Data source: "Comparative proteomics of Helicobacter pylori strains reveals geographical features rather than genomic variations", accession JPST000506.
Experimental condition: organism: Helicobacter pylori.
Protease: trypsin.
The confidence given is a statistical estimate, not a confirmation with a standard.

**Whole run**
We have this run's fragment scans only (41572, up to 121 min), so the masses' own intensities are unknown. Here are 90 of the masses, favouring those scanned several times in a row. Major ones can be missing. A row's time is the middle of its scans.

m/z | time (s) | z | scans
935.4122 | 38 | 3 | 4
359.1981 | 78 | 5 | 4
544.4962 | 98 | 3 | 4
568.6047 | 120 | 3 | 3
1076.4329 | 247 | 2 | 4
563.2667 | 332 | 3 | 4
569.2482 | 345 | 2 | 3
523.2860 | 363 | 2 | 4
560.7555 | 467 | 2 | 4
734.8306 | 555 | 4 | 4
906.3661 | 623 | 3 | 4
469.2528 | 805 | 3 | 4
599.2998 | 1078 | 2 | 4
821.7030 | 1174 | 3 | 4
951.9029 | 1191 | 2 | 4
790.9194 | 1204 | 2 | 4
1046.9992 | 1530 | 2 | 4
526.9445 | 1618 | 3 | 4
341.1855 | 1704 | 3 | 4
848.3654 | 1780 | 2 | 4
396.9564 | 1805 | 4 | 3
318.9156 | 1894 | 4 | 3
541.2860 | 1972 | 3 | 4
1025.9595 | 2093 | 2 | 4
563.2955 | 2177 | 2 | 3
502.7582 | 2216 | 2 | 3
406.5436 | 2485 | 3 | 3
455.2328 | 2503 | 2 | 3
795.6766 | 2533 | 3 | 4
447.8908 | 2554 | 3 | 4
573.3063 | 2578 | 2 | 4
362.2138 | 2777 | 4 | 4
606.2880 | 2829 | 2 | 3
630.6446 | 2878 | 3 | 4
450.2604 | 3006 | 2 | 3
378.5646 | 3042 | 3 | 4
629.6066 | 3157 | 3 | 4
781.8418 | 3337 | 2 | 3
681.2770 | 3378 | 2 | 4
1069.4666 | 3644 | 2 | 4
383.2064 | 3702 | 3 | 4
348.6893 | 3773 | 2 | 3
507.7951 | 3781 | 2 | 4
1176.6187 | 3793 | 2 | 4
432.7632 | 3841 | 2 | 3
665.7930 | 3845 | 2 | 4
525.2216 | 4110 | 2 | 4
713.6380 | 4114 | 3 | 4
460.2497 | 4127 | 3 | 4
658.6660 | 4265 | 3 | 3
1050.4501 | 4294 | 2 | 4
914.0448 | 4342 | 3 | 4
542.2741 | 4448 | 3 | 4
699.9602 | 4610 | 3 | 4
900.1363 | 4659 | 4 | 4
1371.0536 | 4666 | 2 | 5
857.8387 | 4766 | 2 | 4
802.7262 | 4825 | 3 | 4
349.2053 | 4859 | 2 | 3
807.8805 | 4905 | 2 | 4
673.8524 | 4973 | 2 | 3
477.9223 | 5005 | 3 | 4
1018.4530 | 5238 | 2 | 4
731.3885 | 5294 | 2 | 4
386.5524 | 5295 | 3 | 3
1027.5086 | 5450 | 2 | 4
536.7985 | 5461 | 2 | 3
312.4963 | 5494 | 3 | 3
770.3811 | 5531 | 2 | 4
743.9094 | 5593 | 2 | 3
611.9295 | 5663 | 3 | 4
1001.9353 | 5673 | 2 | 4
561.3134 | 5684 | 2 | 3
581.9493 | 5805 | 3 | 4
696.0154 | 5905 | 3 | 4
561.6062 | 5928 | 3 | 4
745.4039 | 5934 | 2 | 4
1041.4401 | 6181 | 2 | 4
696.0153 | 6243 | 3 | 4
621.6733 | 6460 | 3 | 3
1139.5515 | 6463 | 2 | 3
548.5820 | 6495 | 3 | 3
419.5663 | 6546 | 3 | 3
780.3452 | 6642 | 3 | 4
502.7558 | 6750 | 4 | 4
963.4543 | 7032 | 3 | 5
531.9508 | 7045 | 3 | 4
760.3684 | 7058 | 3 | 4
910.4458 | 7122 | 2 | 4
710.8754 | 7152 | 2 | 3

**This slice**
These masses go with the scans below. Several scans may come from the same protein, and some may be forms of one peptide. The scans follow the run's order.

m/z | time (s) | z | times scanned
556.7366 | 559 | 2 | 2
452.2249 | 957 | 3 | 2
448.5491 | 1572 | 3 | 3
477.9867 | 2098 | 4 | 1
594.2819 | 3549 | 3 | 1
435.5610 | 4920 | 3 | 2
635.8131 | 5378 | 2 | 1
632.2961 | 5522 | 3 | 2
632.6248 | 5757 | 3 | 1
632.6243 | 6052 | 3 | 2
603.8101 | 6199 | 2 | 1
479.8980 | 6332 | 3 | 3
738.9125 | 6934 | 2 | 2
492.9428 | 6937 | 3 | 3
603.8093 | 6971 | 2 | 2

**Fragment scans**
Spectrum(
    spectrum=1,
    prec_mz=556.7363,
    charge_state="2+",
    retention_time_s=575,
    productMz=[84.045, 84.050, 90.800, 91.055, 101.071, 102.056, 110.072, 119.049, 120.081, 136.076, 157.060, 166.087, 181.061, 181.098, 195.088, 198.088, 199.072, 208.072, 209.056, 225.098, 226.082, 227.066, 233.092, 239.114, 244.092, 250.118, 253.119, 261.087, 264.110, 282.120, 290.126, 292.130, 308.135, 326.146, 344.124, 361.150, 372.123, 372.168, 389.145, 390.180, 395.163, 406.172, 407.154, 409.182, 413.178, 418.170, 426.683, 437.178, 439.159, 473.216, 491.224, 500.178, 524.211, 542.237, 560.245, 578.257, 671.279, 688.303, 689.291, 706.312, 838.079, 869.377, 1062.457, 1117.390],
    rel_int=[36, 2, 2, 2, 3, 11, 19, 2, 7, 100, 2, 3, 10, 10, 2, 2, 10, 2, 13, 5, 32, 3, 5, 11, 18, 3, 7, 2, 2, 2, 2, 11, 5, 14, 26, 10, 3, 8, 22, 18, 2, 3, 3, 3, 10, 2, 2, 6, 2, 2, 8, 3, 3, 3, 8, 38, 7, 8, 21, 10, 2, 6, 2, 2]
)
Ion assignments: 166.087 is y(1) +F, 253.119 is y(2) +S, 390.180 is y(3) +H, 491.224 is y(4) +T, 578.257 is y(5) +S, 706.312 is y(6) +Q, 869.377 is y(7) +Y, 244.092 is b(2) +EN, 407.154 is b(3) +Y, 372.168 is y(3)-H2O, 473.216 is y(4)-H2O, 560.245 is y(5)-H2O, 688.303 is y(6)-H2O, 689.291 is y(6)-NH3, 426.683 is y(7)-NH3^2, 226.082 is b(2)-H2O, 227.066 is b(2)-NH3, 389.145 is b(3)-H2O, 102.056 is a(1), 225.098 is int(HS), 239.114 is int(TH), 292.130 is int(YQ), 308.135 is int(STH-H2O), 326.146 is int(STH), 406.172 is int(NYQ), 413.178 is int(STHS), 84.045 is E-H2O immonium, 101.071 is Q immonium, 110.072 is H immonium, 120.081 is F immonium, 136.076 is Y immonium
First choice: ENYQSTHSF, probability 99%
From: Hydrogenase/urease maturation factor HypB (hypB, O25560)

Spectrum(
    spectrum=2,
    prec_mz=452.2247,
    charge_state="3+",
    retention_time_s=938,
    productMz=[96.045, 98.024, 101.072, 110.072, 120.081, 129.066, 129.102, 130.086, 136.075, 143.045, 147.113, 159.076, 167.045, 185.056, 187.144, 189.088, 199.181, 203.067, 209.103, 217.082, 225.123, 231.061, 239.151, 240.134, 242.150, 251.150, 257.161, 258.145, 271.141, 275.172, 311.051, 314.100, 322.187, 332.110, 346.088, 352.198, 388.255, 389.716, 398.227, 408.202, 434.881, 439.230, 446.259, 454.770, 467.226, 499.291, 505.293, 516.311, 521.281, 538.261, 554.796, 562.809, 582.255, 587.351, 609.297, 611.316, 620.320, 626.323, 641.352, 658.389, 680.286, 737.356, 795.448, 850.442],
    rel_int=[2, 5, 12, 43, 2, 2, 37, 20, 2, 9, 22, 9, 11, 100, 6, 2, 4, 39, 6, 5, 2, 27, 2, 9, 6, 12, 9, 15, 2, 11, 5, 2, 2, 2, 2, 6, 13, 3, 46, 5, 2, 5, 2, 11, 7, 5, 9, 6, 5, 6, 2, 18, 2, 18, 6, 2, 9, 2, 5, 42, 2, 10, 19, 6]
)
Ion assignments: 147.113 is y(1) +K, 275.172 is y(2) +Q, 388.255 is y(3) +L, 516.311 is y(4) +Q, 587.351 is y(5) +A, 658.389 is y(6) +A, 795.448 is y(7) +H, 398.227 is y(7)^2, 454.770 is y(8)^2 +L, 505.293 is y(9)^2 +T, 562.809 is y(10)^2 +D, 620.320 is y(11)^2 +D, 231.061 is b(2) +DD, 346.088 is b(3) +D, 129.102 is y(1)-H2O, 130.086 is y(1)-NH3, 257.161 is y(2)-H2O, 258.145 is y(2)-NH3, 499.291 is y(4)-NH3, 389.716 is y(7)-NH3^2, 446.259 is y(8)-NH3^2, 611.316 is y(11)-H2O^2, 203.067 is a(2), 189.088 is int(DT-CO), 209.103 is int(HA), 217.082 is int(DT), 242.150 is int(QL), 251.150 is int(LH), 271.141 is int(AAQ), 314.100 is int(DDT-H2O), 322.187 is int(LHA), 332.110 is int(DDT), 352.198 is int(TLH), 408.202 is int(HAAQ), 467.226 is int(DTLH), 101.072 is Q immonium, 110.072 is H immonium
First choice: DDDTLHAAQLQK, probability 99%
From: Cyclopropane fatty acid synthase (cfaS, A0AAW8XGQ5)

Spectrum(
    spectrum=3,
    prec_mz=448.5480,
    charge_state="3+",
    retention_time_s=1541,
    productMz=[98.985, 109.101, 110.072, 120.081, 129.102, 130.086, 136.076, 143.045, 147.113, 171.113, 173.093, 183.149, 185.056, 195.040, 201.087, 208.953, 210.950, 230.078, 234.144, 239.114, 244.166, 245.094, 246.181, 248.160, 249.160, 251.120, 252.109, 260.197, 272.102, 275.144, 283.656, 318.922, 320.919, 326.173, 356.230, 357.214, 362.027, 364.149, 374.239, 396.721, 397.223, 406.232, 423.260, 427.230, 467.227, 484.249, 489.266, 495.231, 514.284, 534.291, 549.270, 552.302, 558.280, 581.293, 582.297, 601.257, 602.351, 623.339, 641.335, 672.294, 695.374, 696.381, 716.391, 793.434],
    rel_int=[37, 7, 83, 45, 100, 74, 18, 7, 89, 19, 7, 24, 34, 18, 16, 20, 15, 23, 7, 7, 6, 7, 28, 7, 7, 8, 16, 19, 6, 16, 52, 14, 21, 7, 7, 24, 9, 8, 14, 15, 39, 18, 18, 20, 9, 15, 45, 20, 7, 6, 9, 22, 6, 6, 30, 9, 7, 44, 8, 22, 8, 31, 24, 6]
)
Ion assignments: 147.113 is y(1) +K, 246.181 is y(2) +V, 374.239 is y(3) +Q, 489.266 is y(4) +D, 602.351 is y(5) +L, 716.391 is y(6) +N, 427.230 is y(7)^2 +H, 484.249 is y(8)^2 +N, 230.078 is b(2) +DN, 129.102 is y(1)-H2O, 130.086 is y(1)-NH3, 356.230 is y(3)-H2O, 357.214 is y(3)-NH3, 549.270 is y(9)-NH3^2, 110.072 is H immonium, 120.081 is F immonium
First choice: DNFNHNLDQVK, probability 99%
From: Cyclopropane fatty acid synthase (cfaS, A0AAW8XGQ5)

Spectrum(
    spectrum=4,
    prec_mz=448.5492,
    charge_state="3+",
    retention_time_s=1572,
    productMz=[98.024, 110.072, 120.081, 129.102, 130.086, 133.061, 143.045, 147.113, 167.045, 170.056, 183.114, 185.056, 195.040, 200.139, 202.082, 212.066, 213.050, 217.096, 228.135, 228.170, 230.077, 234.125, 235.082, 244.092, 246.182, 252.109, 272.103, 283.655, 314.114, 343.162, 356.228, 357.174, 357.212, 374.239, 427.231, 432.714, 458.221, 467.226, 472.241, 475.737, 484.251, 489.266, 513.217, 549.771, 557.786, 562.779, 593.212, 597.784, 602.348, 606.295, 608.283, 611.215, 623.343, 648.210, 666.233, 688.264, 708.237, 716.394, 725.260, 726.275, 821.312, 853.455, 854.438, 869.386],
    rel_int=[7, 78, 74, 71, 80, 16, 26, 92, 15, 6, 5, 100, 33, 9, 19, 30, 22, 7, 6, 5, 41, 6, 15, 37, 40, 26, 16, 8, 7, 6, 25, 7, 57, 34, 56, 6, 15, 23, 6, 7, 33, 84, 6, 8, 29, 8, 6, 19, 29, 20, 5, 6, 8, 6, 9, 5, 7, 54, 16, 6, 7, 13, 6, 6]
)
The same precursor as scan 3. Recurring here: scan 3's y(1), y(2), y(3), y(4), y(5), y(6), y(7)^2 and y(8)^2.
Ion assignments: 147.113 is y(1) +K, 246.182 is y(2) +V, 374.239 is y(3) +Q, 489.266 is y(4) +D, 602.348 is y(5) +L, 716.394 is y(6) +N, 853.455 is y(7) +H, 427.231 is y(7)^2, 484.251 is y(8)^2 +N, 557.786 is y(9)^2 +F, 230.077 is b(2) +DN, 129.102 is y(1)-H2O, 130.086 is y(1)-NH3, 228.170 is y(2)-H2O, 356.228 is y(3)-H2O, 357.212 is y(3)-NH3, 472.241 is y(4)-NH3, 475.737 is y(8)-NH3^2, 606.295 is y(10)-NH3^2, 212.066 is b(2)-H2O, 213.050 is b(2)-NH3, 611.215 is b(5)-NH3, 725.260 is b(6)-NH3, 202.082 is a(2), 200.139 is int(NL-CO), 228.135 is int(NL), 244.092 is int(DQ), 252.109 is int(NH), 343.162 is int(NLD), 357.174 is int(LDQ), 513.217 is int(NFNH), 110.072 is H immonium, 120.081 is F immonium
First choice: DNFNHNLDQVK, probability 99%
From: Cyclopropane fatty acid synthase (cfaS, A0AAW8XGQ5)

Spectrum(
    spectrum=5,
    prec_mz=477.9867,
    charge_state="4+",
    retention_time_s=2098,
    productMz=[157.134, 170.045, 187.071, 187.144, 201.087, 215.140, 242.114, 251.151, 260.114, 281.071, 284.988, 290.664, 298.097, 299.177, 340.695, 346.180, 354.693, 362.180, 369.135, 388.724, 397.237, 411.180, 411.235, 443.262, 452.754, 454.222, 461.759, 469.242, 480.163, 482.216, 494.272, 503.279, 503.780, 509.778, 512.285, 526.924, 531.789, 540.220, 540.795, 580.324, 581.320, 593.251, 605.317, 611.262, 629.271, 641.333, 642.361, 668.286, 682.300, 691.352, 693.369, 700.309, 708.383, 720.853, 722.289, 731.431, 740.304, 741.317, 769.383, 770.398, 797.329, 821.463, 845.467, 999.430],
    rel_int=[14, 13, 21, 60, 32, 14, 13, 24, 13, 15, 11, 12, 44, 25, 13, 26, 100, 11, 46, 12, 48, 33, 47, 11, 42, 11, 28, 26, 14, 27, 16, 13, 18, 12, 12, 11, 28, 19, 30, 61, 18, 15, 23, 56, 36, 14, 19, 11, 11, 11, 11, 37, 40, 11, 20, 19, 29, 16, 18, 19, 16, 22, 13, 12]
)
Ion assignments: 469.242 is y(4), 629.271 is y(5) +C[+57.0215], 700.309 is y(6) +A, 443.262 is b(5), 580.324 is b(6) +H, 290.664 is b(6)^2, 708.383 is b(7) +Q, 354.693 is b(7)^2, 821.463 is b(8) +I, 411.235 is b(8)^2, 461.759 is b(9)^2 +T, 512.285 is b(10)^2 +T, 540.795 is b(11)^2 +G, 605.317 is b(12)^2 +E, 720.853 is b(14)^2 +AC[+57.0215], 201.087 is y(2)-H2O, 611.262 is y(5)-H2O, 682.300 is y(6)-H2O, 691.352 is b(7)-NH3, 346.180 is b(7)-NH3^2, 452.754 is b(9)-H2O^2, 503.279 is b(10)-H2O^2, 531.789 is b(11)-H2O^2, 187.071 is int(GE), 187.144 is int(IT-CO), 215.140 is int(IT), 251.151 is int(HL), 298.097 is int(C[+57.0215]H), 369.135 is int(AC[+57.0215]H), 411.180 is int(C[+57.0215]HL), 482.216 is int(AC[+57.0215]HL)
First choice: KGVSAHQITTGEAC[+57.0215]HLEA, probability 99%
From: Hydrogenase/urease maturation factor HypB (hypB, O25560)

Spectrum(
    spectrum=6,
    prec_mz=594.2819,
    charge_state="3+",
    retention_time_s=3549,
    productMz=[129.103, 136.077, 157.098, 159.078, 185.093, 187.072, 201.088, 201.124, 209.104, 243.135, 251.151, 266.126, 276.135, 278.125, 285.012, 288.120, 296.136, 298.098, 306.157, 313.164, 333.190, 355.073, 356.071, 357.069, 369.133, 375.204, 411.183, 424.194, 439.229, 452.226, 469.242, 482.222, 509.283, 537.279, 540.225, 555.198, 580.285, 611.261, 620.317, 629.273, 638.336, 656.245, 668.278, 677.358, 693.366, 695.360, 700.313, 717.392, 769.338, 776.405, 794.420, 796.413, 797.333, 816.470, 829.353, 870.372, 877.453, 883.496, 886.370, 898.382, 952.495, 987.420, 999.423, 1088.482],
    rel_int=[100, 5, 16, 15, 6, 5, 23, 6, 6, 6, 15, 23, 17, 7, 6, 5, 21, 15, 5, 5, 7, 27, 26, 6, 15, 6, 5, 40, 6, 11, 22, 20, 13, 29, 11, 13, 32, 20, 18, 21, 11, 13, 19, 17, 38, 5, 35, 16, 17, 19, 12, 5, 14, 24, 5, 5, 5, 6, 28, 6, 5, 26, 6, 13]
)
Against scan 5, this peptide measures about 128.09 Da lighter. The peaks in common include that scan's y(4), y(5) and y(6). Moved by the same mass: that scan's b(6) to 452.226 (b(5) here), b(7) to 580.285 (b(6) here), b(8) to 693.366 (b(7) here).
Ion assignments: 469.242 is y(4), 629.273 is y(5) +C[+57.0215], 700.313 is y(6) +A, 829.353 is y(7) +E, 886.370 is y(8) +G, 987.420 is y(9) +T, 1088.482 is y(10) +T, 157.098 is b(2) +GV, 452.226 is b(5) +SAH, 580.285 is b(6) +Q, 693.366 is b(7) +I, 794.420 is b(8) +T, 952.495 is b(10) +TG, 201.088 is y(2)-H2O, 611.261 is y(5)-H2O, 776.405 is b(8)-H2O, 877.453 is b(9)-H2O, 439.229 is b(9)-H2O^2, 129.103 is a(2), 159.078 is int(SA), 187.072 is int(GE), 209.104 is int(AH), 243.135 is int(LE), 251.151 is int(HL), 266.126 is int(HQ), 278.125 is int(SAH-H2O), 288.120 is int(TGE), 296.136 is int(SAH), 298.098 is int(C[+57.0215]H), 369.133 is int(AC[+57.0215]H), 411.183 is int(C[+57.0215]HL), 424.194 is int(SAHQ), 482.222 is int(AC[+57.0215]HL), 540.225 is int(C[+57.0215]HLE)
First choice: GVSAHQITTGEAC[+57.0215]HLEA, probability 99%
From: Hydrogenase/urease maturation factor HypB (hypB, O25560)

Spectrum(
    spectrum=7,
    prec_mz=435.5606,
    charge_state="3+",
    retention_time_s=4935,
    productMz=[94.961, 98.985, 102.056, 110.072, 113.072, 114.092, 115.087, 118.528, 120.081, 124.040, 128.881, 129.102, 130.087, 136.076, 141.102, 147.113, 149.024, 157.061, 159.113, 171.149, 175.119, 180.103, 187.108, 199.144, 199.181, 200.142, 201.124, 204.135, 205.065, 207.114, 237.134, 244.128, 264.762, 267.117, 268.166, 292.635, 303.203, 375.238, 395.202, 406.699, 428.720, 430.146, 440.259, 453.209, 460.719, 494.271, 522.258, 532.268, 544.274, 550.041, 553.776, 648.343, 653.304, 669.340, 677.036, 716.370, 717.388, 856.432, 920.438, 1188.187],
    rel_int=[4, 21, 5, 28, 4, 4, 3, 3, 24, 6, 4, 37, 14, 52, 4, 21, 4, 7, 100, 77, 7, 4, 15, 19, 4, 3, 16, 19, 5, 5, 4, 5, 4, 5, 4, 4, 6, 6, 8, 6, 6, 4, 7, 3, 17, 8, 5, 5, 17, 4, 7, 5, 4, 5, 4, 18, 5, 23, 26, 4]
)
Ion assignments: 147.113 is y(1) +K, 204.135 is y(2) +G, 303.203 is y(3) +V, 440.259 is y(4) +H, 716.370 is y(6) +FE, 920.438 is y(8) +GM[+15.9949], 460.719 is y(8)^2, 199.144 is b(2) +VV, 129.102 is y(1)-H2O, 130.087 is y(1)-NH3, 187.108 is y(2)-NH3, 856.432 is y(8)-CH4SO, 428.720 is y(8)-CH4SO^2, 268.166 is b(3)-H2O, 171.149 is a(2), 205.065 is int(GM[+15.9949]), 237.134 is int(HV), 244.128 is int(SVG), 102.056 is E immonium, 110.072 is H immonium, 120.081 is F immonium
First choice: VVSVGM[+15.9949]FEHVGK, probability 99%
From: Cyclopropane fatty acid synthase (cfaS, A0AAW8XGQ5)

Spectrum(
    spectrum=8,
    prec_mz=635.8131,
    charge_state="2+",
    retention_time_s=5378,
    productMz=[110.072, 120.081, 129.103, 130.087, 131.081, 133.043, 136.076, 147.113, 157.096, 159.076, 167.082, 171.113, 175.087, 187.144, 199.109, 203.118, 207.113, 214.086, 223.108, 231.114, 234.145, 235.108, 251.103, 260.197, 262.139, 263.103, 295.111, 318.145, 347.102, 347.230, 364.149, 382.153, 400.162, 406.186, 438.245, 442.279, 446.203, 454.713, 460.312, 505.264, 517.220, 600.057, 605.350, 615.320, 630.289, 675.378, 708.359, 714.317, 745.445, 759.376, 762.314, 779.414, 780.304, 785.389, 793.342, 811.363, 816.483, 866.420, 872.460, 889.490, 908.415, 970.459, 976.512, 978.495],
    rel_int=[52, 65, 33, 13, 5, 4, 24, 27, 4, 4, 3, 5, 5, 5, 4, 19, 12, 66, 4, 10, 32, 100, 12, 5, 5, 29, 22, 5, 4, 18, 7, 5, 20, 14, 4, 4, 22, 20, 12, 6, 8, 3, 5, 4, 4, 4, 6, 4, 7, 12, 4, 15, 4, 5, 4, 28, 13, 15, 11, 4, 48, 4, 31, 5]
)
Ion assignments: 147.113 is y(1) +K, 234.145 is y(2) +S, 347.230 is y(3) +I, 460.312 is y(4) +I, 745.445 is y(7) +DAV, 816.483 is y(8) +A, 976.512 is y(9) +C[+57.0215], 295.111 is b(2) +FM[+15.9949], 129.103 is y(1)-H2O, 130.087 is y(1)-NH3, 231.114 is b(2)-CH4SO, 347.102 is int(C[+57.0215]AD), 120.081 is F immonium, 133.043 is C(cam) immonium
First choice: FM[+15.9949]C[+57.0215]ADAVIISK, probability 99%
From: Hydrogenase/urease maturation factor HypB (hypB, O25560)

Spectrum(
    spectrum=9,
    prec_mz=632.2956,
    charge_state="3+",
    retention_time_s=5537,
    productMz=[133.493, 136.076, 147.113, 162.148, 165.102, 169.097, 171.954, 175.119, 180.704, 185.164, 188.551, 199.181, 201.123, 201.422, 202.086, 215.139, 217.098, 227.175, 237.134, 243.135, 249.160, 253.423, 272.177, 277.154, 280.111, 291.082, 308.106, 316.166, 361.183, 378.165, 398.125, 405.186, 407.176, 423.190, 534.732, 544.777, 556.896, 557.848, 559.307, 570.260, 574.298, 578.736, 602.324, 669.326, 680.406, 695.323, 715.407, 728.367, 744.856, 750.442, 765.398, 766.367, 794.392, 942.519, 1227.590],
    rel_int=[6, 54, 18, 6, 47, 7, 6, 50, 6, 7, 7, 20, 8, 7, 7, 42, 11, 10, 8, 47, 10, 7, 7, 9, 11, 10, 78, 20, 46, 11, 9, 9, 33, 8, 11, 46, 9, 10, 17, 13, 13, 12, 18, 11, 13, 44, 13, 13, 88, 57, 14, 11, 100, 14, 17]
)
Ion assignments: 175.119 is y(1) +R, 361.183 is y(3) +AD, 544.777 is y(9)^2, 695.323 is y(12)^2 +EGD, 744.856 is y(13)^2 +V, 794.392 is y(14)^2 +V, 308.106 is b(2) +FC[+57.0215], 407.176 is b(3) +V, 280.111 is a(2)
First choice: FC[+57.0215]VVEGDLQTNRDADR, probability 90%
From: Hydrogenase/urease maturation factor HypB (hypB, O25560)

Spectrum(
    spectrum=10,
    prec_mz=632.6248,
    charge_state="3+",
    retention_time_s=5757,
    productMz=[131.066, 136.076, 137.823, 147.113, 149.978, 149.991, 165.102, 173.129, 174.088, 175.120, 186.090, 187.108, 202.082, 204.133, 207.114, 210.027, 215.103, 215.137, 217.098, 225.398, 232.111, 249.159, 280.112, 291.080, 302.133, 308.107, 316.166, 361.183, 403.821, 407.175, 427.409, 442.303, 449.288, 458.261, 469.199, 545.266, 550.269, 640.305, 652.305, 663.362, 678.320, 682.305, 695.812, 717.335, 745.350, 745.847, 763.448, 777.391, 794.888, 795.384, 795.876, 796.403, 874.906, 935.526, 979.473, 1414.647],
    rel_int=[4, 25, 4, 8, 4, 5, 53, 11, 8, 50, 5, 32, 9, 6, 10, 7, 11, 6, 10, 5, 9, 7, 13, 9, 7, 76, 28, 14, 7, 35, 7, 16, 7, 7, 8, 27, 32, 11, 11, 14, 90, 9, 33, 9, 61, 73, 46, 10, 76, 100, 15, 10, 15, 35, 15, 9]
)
Relative to scan 9, the neutral mass is about 0.99 Da heavier. Recurring here: that scan's b(2), b(3), y(1) and y(3). Shifted by that mass, divided by the ion's charge: scan 9's y(9)^2 to 545.266, y(12)^2 to 695.812, y(13)^2 to 745.350, y(14)^2 to 794.888.
Ion assignments: 175.120 is y(1) +R, 361.183 is y(3) +AD, 545.266 is y(9)^2, 695.812 is y(12)^2 +EGD, 745.350 is y(13)^2 +V, 794.888 is y(14)^2 +V, 874.906 is y(15)^2 +C[+57.0215], 308.107 is b(2) +FC[+57.0215], 407.175 is b(3) +V, 280.112 is a(2), 745.847 is y(13)^2 M+1, 795.384 is y(14)^2 M+1
First choice: FC[+57.0215]VVEGDLQTN[+0.9840]RDADR, probability 70%; FC[+57.0215]VVEGDLQ[+0.9840]TNRDADR, probability 20%
Positional isomers that this scan does not fully resolve.
From: Hydrogenase/urease maturation factor HypB (hypB, O25560)

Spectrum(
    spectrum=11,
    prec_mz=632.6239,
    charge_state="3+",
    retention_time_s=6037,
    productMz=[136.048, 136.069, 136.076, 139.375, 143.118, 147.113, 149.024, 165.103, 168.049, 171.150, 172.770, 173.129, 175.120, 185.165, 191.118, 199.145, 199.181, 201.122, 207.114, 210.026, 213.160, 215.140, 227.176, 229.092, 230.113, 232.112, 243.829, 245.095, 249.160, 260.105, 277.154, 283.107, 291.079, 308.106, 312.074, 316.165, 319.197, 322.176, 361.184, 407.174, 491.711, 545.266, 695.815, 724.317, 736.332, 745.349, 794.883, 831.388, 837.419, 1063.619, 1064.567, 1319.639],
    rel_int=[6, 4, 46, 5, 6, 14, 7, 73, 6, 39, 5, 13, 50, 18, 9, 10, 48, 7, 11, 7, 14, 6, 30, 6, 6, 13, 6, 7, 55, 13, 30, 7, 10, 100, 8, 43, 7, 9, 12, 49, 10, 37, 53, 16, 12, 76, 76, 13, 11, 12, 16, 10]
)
Compared with scan 9, the neutral mass is about 0.98 Da heavier. Shared peaks include scan 9's b(2), b(3), y(1) and y(3). Shifted by that mass, divided by the ion's charge: that scan's y(9)^2 to 545.266, y(12)^2 to 695.815, y(13)^2 to 745.349, y(14)^2 to 794.883.
Ion assignments: 175.120 is y(1) +R, 361.184 is y(3) +AD, 545.266 is y(9)^2, 695.815 is y(12)^2 +EGD, 745.349 is y(13)^2 +V, 794.883 is y(14)^2 +V, 308.106 is b(2) +FC[+57.0215], 407.174 is b(3) +V, 171.150 is int(VV-CO), 199.145 is int(VV), 230.113 is int(QT), 232.112 is int(C[+57.0215]V-CO), 260.105 is int(C[+57.0215]V)
First choice: FC[+57.0215]VVEGDLQTN[+0.9840]RDADR, probability 70%; FC[+57.0215]VVEGDLQ[+0.9840]TNRDADR, probability 20%
Positional isomers that this scan does not fully resolve.
From: Hydrogenase/urease maturation factor HypB (hypB, O25560)

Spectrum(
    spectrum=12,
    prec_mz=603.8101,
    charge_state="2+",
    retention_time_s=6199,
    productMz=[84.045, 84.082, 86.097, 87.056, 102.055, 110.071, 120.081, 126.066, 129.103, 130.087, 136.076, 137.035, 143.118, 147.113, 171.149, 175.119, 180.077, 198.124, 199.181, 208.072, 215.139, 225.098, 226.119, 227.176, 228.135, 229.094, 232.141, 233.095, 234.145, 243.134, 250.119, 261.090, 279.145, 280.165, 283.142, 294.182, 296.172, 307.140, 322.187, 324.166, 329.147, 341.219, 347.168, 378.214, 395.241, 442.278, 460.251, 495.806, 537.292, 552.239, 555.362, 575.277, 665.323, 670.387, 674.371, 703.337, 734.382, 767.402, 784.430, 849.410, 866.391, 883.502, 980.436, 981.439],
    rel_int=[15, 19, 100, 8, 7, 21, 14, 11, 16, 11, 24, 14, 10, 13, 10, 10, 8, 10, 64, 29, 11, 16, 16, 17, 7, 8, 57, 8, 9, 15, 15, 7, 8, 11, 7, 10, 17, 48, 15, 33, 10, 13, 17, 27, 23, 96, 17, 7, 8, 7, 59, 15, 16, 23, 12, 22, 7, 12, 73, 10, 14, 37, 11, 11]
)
Ion assignments: 175.119 is y(1) +R, 232.141 is y(2) +G, 347.168 is y(3) +D, 460.251 is y(4) +L, 575.277 is y(5) +D, 703.337 is y(6) +Q, 980.436 is y(8) +NY, 227.176 is b(2) +LL, 341.219 is b(3) +N, 199.181 is a(2), 84.045 is Q-NH3 immonium, 86.097 is L/I immonium, 87.056 is N immonium, 136.076 is Y immonium, 981.439 is y(8) M+1
First choice: LLNYQDLDGR, probability 99%
From: Cyclopropane fatty acid synthase (cfaS, A0AAW8XGQ5)

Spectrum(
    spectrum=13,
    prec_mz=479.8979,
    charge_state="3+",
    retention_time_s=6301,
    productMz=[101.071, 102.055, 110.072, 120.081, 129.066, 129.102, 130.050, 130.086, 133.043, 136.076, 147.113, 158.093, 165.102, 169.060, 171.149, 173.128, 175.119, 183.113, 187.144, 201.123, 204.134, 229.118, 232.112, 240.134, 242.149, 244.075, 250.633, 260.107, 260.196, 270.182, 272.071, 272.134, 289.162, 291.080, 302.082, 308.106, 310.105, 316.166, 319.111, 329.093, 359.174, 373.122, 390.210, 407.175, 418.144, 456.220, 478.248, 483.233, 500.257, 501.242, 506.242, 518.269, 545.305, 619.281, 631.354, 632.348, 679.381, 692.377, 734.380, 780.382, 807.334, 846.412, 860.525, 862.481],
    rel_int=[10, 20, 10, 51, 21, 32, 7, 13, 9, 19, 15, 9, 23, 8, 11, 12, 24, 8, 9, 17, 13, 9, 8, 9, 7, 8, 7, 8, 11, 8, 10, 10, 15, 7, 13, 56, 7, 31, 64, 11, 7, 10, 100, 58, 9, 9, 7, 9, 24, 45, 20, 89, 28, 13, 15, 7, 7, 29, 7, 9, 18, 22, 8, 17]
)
Relative to scan 9, this peptide measures about 457.19 Da lighter. Shared peaks include scan 9's b(2), b(3) and y(1).
Ion assignments: 175.119 is y(1) +R, 289.162 is y(2) +N, 390.210 is y(3) +T, 518.269 is y(4) +Q, 631.354 is y(5) +L, 308.106 is b(2) +FC[+57.0215], 407.175 is b(3) +V, 506.242 is b(4) +V, 807.334 is b(7) +EGD, 158.093 is y(1)-NH3, 272.134 is y(2)-NH3, 500.257 is y(4)-H2O, 501.242 is y(4)-NH3, 250.633 is y(4)-H2O^2, 478.248 is a(4), 201.123 is int(VE-CO), 229.118 is int(VE), 232.112 is int(C[+57.0215]V-CO), 242.149 is int(LQ), 260.107 is int(C[+57.0215]V), 359.174 is int(C[+57.0215]VV), 101.071 is Q immonium, 102.055 is E immonium, 120.081 is F immonium, 133.043 is C(cam) immonium
First choice: FC[+57.0215]VVEGDLQTNR, probability 99%
From: Hydrogenase/urease maturation factor HypB (hypB, O25560)

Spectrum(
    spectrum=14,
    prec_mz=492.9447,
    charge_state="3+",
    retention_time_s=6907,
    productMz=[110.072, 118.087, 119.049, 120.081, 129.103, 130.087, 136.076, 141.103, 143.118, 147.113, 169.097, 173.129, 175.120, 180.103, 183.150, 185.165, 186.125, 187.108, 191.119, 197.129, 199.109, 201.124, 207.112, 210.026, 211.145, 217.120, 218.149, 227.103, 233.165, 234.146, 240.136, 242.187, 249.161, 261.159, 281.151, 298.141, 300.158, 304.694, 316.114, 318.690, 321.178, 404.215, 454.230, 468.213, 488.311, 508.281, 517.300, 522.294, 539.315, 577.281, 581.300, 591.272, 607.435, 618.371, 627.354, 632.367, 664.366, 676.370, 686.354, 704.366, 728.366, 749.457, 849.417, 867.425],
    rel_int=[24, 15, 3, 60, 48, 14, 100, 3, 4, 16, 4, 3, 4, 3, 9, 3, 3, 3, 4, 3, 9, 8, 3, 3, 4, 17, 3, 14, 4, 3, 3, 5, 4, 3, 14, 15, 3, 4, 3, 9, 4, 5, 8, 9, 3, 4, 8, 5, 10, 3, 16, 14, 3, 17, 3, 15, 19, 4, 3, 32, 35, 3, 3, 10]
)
Ion assignments: 147.113 is y(1) +K, 234.146 is y(2) +S, 321.178 is y(3) +S, 468.213 is y(4) +M[+15.9949], 581.300 is y(5) +L, 728.366 is y(6) +F, 242.187 is b(2) +LK, 539.315 is b(5) +PEA, 318.690 is b(6)^2 +P, 749.457 is b(7) +I, 129.103 is y(1)-H2O, 130.087 is y(1)-NH3, 217.120 is y(2)-NH3, 404.215 is y(4)-CH4SO, 517.300 is y(5)-CH4SO, 664.366 is y(6)-CH4SO, 522.294 is b(5)-NH3, 261.159 is b(5)-H2O^2, 298.141 is int(PEA), 508.281 is int(PEAPI), 120.081 is F immonium
First choice: LKPEAPIFLM[+15.9949]SSK, probability 99%
From: Hydrogenase/urease maturation factor HypB (hypB, O25560)

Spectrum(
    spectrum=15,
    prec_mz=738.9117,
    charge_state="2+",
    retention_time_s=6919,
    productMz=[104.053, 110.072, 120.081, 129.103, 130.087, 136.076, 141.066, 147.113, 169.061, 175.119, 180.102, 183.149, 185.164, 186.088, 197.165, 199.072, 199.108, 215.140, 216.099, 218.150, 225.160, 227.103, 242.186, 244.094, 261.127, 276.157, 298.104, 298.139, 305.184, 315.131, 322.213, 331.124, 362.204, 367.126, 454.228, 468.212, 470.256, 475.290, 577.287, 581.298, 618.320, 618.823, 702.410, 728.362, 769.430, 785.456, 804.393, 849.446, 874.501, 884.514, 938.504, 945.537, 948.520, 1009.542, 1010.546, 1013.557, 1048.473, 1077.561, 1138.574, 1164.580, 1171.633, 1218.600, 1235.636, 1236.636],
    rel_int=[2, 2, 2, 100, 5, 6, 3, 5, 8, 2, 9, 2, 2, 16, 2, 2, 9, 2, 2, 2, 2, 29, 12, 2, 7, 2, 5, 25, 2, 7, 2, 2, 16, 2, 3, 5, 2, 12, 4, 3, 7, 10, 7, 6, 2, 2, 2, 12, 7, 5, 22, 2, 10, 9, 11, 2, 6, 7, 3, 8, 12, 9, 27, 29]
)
Same neutral mass as scan 14, at another charge and at about the same time. The peaks in common include scan 14's b(2), y(1), y(4), y(5) and y(6).
Ion assignments: 147.113 is y(1) +K, 468.212 is y(4) +M[+15.9949]SS, 581.298 is y(5) +L, 728.362 is y(6) +F, 938.504 is y(8) +PI, 1009.542 is y(9) +A, 1138.574 is y(10) +E, 1235.636 is y(11) +P, 618.320 is y(11)^2, 242.186 is b(2) +LK, 129.103 is y(1)-H2O, 130.087 is y(1)-NH3, 874.501 is y(8)-CH4SO, 945.537 is y(9)-CH4SO, 1171.633 is y(11)-CH4SO, 1218.600 is y(11)-NH3, 225.160 is b(2)-NH3, 322.213 is b(3)-NH3, 298.139 is int(PEA), 104.053 is M immonium, 120.081 is F immonium, 618.823 is y(11)^2 M+1, 1010.546 is y(9) M+1, 1236.636 is y(11) M+1
First choice: LKPEAPIFLM[+15.9949]SSK, probability 99%
From: Hydrogenase/urease maturation factor HypB (hypB, O25560)
Likely co-fragmented peptide: ANESEVM[+15.9949]NIIGSAK, 2+, precursor 739.86. Ions: 186.088 is b(2), 218.150 is y(2), 305.184 is y(3), 315.131 is b(3), 362.204 is y(4), 475.290 is y(5), 702.410 is y(7), 849.446 is y(8), 948.520 is y(9), 1077.561 is y(10)

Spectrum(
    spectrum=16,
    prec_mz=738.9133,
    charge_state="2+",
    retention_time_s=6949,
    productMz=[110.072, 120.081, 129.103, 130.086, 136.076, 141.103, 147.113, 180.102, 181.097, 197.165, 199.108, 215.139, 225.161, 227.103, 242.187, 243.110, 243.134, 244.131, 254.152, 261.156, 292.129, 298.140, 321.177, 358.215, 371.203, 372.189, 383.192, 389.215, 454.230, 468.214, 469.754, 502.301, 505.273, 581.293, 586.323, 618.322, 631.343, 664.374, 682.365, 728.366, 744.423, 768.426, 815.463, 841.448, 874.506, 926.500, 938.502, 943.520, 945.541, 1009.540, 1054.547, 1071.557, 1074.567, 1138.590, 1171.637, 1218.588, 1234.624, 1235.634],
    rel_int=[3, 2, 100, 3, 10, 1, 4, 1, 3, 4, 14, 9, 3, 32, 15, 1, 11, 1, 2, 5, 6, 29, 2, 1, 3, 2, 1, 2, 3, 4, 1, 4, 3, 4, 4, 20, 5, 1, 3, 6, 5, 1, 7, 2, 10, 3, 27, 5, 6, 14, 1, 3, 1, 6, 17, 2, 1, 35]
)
Same neutral mass as scan 14, at another charge. Shared peaks include that scan's b(2), y(1), y(3), y(4), y(5) and y(6).
Ion assignments: 147.113 is y(1) +K, 321.177 is y(3) +SS, 468.214 is y(4) +M[+15.9949], 581.293 is y(5) +L, 728.366 is y(6) +F, 841.448 is y(7) +I, 938.502 is y(8) +P, 469.754 is y(8)^2, 1009.540 is y(9) +A, 505.273 is y(9)^2, 1138.590 is y(10) +E, 1235.634 is y(11) +P, 618.322 is y(11)^2, 682.365 is y(12)^2 +K, 242.187 is b(2) +LK, 129.103 is y(1)-H2O, 130.086 is y(1)-NH3, 874.506 is y(8)-CH4SO, 945.541 is y(9)-CH4SO, 1171.637 is y(11)-CH4SO, 586.323 is y(11)-CH4SO^2, 225.161 is b(2)-NH3, 298.140 is int(PEA), 358.215 is int(PIF), 120.081 is F immonium
First choice: LKPEAPIFLM[+15.9949]SSK, probability 99%
From: Hydrogenase/urease maturation factor HypB (hypB, O25560)
Likely co-fragmented peptide: LEYQQALEIQNK, 2+, precursor 738.89. Ions: 243.134 is b(2), 261.156 is y(2), 389.215 is y(3), 502.301 is y(4), 631.343 is y(5), 744.423 is y(6), 815.463 is y(7), 943.520 is y(8)

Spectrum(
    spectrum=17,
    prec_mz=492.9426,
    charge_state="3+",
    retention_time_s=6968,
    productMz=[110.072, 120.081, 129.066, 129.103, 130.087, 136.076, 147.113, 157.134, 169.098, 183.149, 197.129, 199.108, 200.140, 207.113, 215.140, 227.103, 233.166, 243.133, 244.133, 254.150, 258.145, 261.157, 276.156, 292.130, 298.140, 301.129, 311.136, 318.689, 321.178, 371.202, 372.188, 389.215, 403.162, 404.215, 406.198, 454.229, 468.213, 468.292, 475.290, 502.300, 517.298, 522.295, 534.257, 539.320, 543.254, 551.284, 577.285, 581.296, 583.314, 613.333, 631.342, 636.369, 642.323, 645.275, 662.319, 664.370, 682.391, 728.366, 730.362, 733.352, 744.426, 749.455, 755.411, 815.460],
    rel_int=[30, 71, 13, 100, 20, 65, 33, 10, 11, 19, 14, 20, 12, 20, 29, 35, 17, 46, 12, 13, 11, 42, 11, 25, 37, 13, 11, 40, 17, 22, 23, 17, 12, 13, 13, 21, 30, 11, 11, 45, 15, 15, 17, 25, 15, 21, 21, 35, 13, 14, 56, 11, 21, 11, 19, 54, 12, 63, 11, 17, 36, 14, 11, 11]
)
Same neutral mass as scan 15, at another charge. The peaks in common include that scan's y(1), y(4), y(5) and y(6).
Ion assignments: 147.113 is y(1) +K, 321.178 is y(3) +SS, 468.213 is y(4) +M[+15.9949], 581.296 is y(5) +L, 728.366 is y(6) +F, 539.320 is b(5), 636.369 is b(6) +P, 318.689 is b(6)^2, 749.455 is b(7) +I, 129.103 is y(1)-H2O, 130.087 is y(1)-NH3, 404.215 is y(4)-CH4SO, 517.298 is y(5)-CH4SO, 664.370 is y(6)-CH4SO, 522.295 is b(5)-NH3, 261.157 is b(5)-H2O^2, 613.333 is b(11)-H2O^2, 298.140 is int(PEA), 120.081 is F immonium
First choice: LKPEAPIFLM[+15.9949]SSK, probability 99%
From: Hydrogenase/urease maturation factor HypB (hypB, O25560)
Likely co-fragmented peptide: LEYQQALEIQNK, 3+, precursor 492.93. Ions: 243.133 is b(2), 389.215 is y(3), 406.198 is b(3), 502.300 is y(4), 534.257 is b(4), 631.342 is y(5), 662.319 is b(5), 733.352 is b(6), 744.426 is y(6), 815.460 is y(7)

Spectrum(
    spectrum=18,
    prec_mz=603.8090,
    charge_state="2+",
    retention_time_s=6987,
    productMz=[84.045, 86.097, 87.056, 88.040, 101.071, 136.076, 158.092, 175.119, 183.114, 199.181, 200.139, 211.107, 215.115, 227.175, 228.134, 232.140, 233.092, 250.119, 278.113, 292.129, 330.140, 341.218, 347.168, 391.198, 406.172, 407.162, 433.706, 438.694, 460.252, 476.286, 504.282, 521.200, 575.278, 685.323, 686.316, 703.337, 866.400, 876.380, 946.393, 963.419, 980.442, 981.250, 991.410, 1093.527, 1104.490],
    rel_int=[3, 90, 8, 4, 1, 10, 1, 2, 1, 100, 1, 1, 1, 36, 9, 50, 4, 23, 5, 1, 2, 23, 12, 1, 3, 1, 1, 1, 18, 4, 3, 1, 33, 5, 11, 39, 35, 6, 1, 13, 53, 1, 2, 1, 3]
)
Same precursor as scan 12, but 13 min later. Shared peaks include scan 12's b(3), y(1), y(2), y(3), y(4), y(5), y(6) and y(8).
Ion assignments: 175.119 is y(1) +R, 232.140 is y(2) +G, 347.168 is y(3) +D, 460.252 is y(4) +L, 575.278 is y(5) +D, 703.337 is y(6) +Q, 866.400 is y(7) +Y, 433.706 is y(7)^2, 980.442 is y(8) +N, 1093.527 is y(9) +L, 227.175 is b(2) +LL, 341.218 is b(3) +N, 504.282 is b(4) +Y, 158.092 is y(1)-NH3, 215.115 is y(2)-NH3, 330.140 is y(3)-NH3, 685.323 is y(6)-H2O, 686.316 is y(6)-NH3, 963.419 is y(8)-NH3, 199.181 is a(2), 476.286 is a(4), 200.139 is int(LN-CO), 228.134 is int(LN), 250.119 is int(NY-CO), 278.113 is int(NY), 292.129 is int(YQ), 391.198 is int(LNY), 406.172 is int(NYQ), 521.200 is int(NYQD), 84.045 is Q-NH3 immonium, 86.097 is L/I immonium, 87.056 is N immonium, 88.040 is D immonium, 101.071 is Q immonium, 136.076 is Y immonium
First choice: LLNYQDLDGR, probability 99%
From: Cyclopropane fatty acid synthase (cfaS, A0AAW8XGQ5)

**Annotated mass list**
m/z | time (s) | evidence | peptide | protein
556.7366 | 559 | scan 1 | ENYQSTHSF | hypB
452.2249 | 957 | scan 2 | DDDTLHAAQLQK | cfaS
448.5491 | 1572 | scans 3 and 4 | DNFNHNLDQVK | cfaS
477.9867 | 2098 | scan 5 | KGVSAHQITTGEAC[+57.0215]HLEA | hypB
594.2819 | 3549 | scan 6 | GVSAHQITTGEAC[+57.0215]HLEA | hypB
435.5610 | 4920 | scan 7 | VVSVGM[+15.9949]FEHVGK | cfaS
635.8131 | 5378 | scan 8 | FM[+15.9949]C[+57.0215]ADAVIISK | hypB
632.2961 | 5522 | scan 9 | FC[+57.0215]VVEGDLQTNRDADR | hypB
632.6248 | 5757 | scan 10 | FC[+57.0215]VVEGDLQTN[+0.9840]RDADR (site uncertain) | hypB
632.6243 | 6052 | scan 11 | FC[+57.0215]VVEGDLQTN[+0.9840]RDADR (site uncertain) | hypB
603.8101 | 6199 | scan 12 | LLNYQDLDGR | cfaS
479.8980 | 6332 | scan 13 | FC[+57.0215]VVEGDLQTNR | hypB
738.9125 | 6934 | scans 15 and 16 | LKPEAPIFLM[+15.9949]SSK | hypB
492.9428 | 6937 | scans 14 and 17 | LKPEAPIFLM[+15.9949]SSK | hypB
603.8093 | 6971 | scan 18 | LLNYQDLDGR | cfaS

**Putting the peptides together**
- Scans 1, 5, 6, 8, 9, 10, 11, 13, 14, 15, 16 and 17: 7 peptides of Hydrogenase/urease maturation factor HypB (hypB, O25560). These scans cover residues 74-89, 93-110, 173-183, 204-216 and 234-242 of its 242 residues.
- Scans 2, 3, 4, 7, 12 and 18: 4 peptides of Cyclopropane fatty acid synthase (cfaS, A0AAW8XGQ5). These scans cover residues 138-149, 217-226, 233-244 and 327-337 of its 389 residues.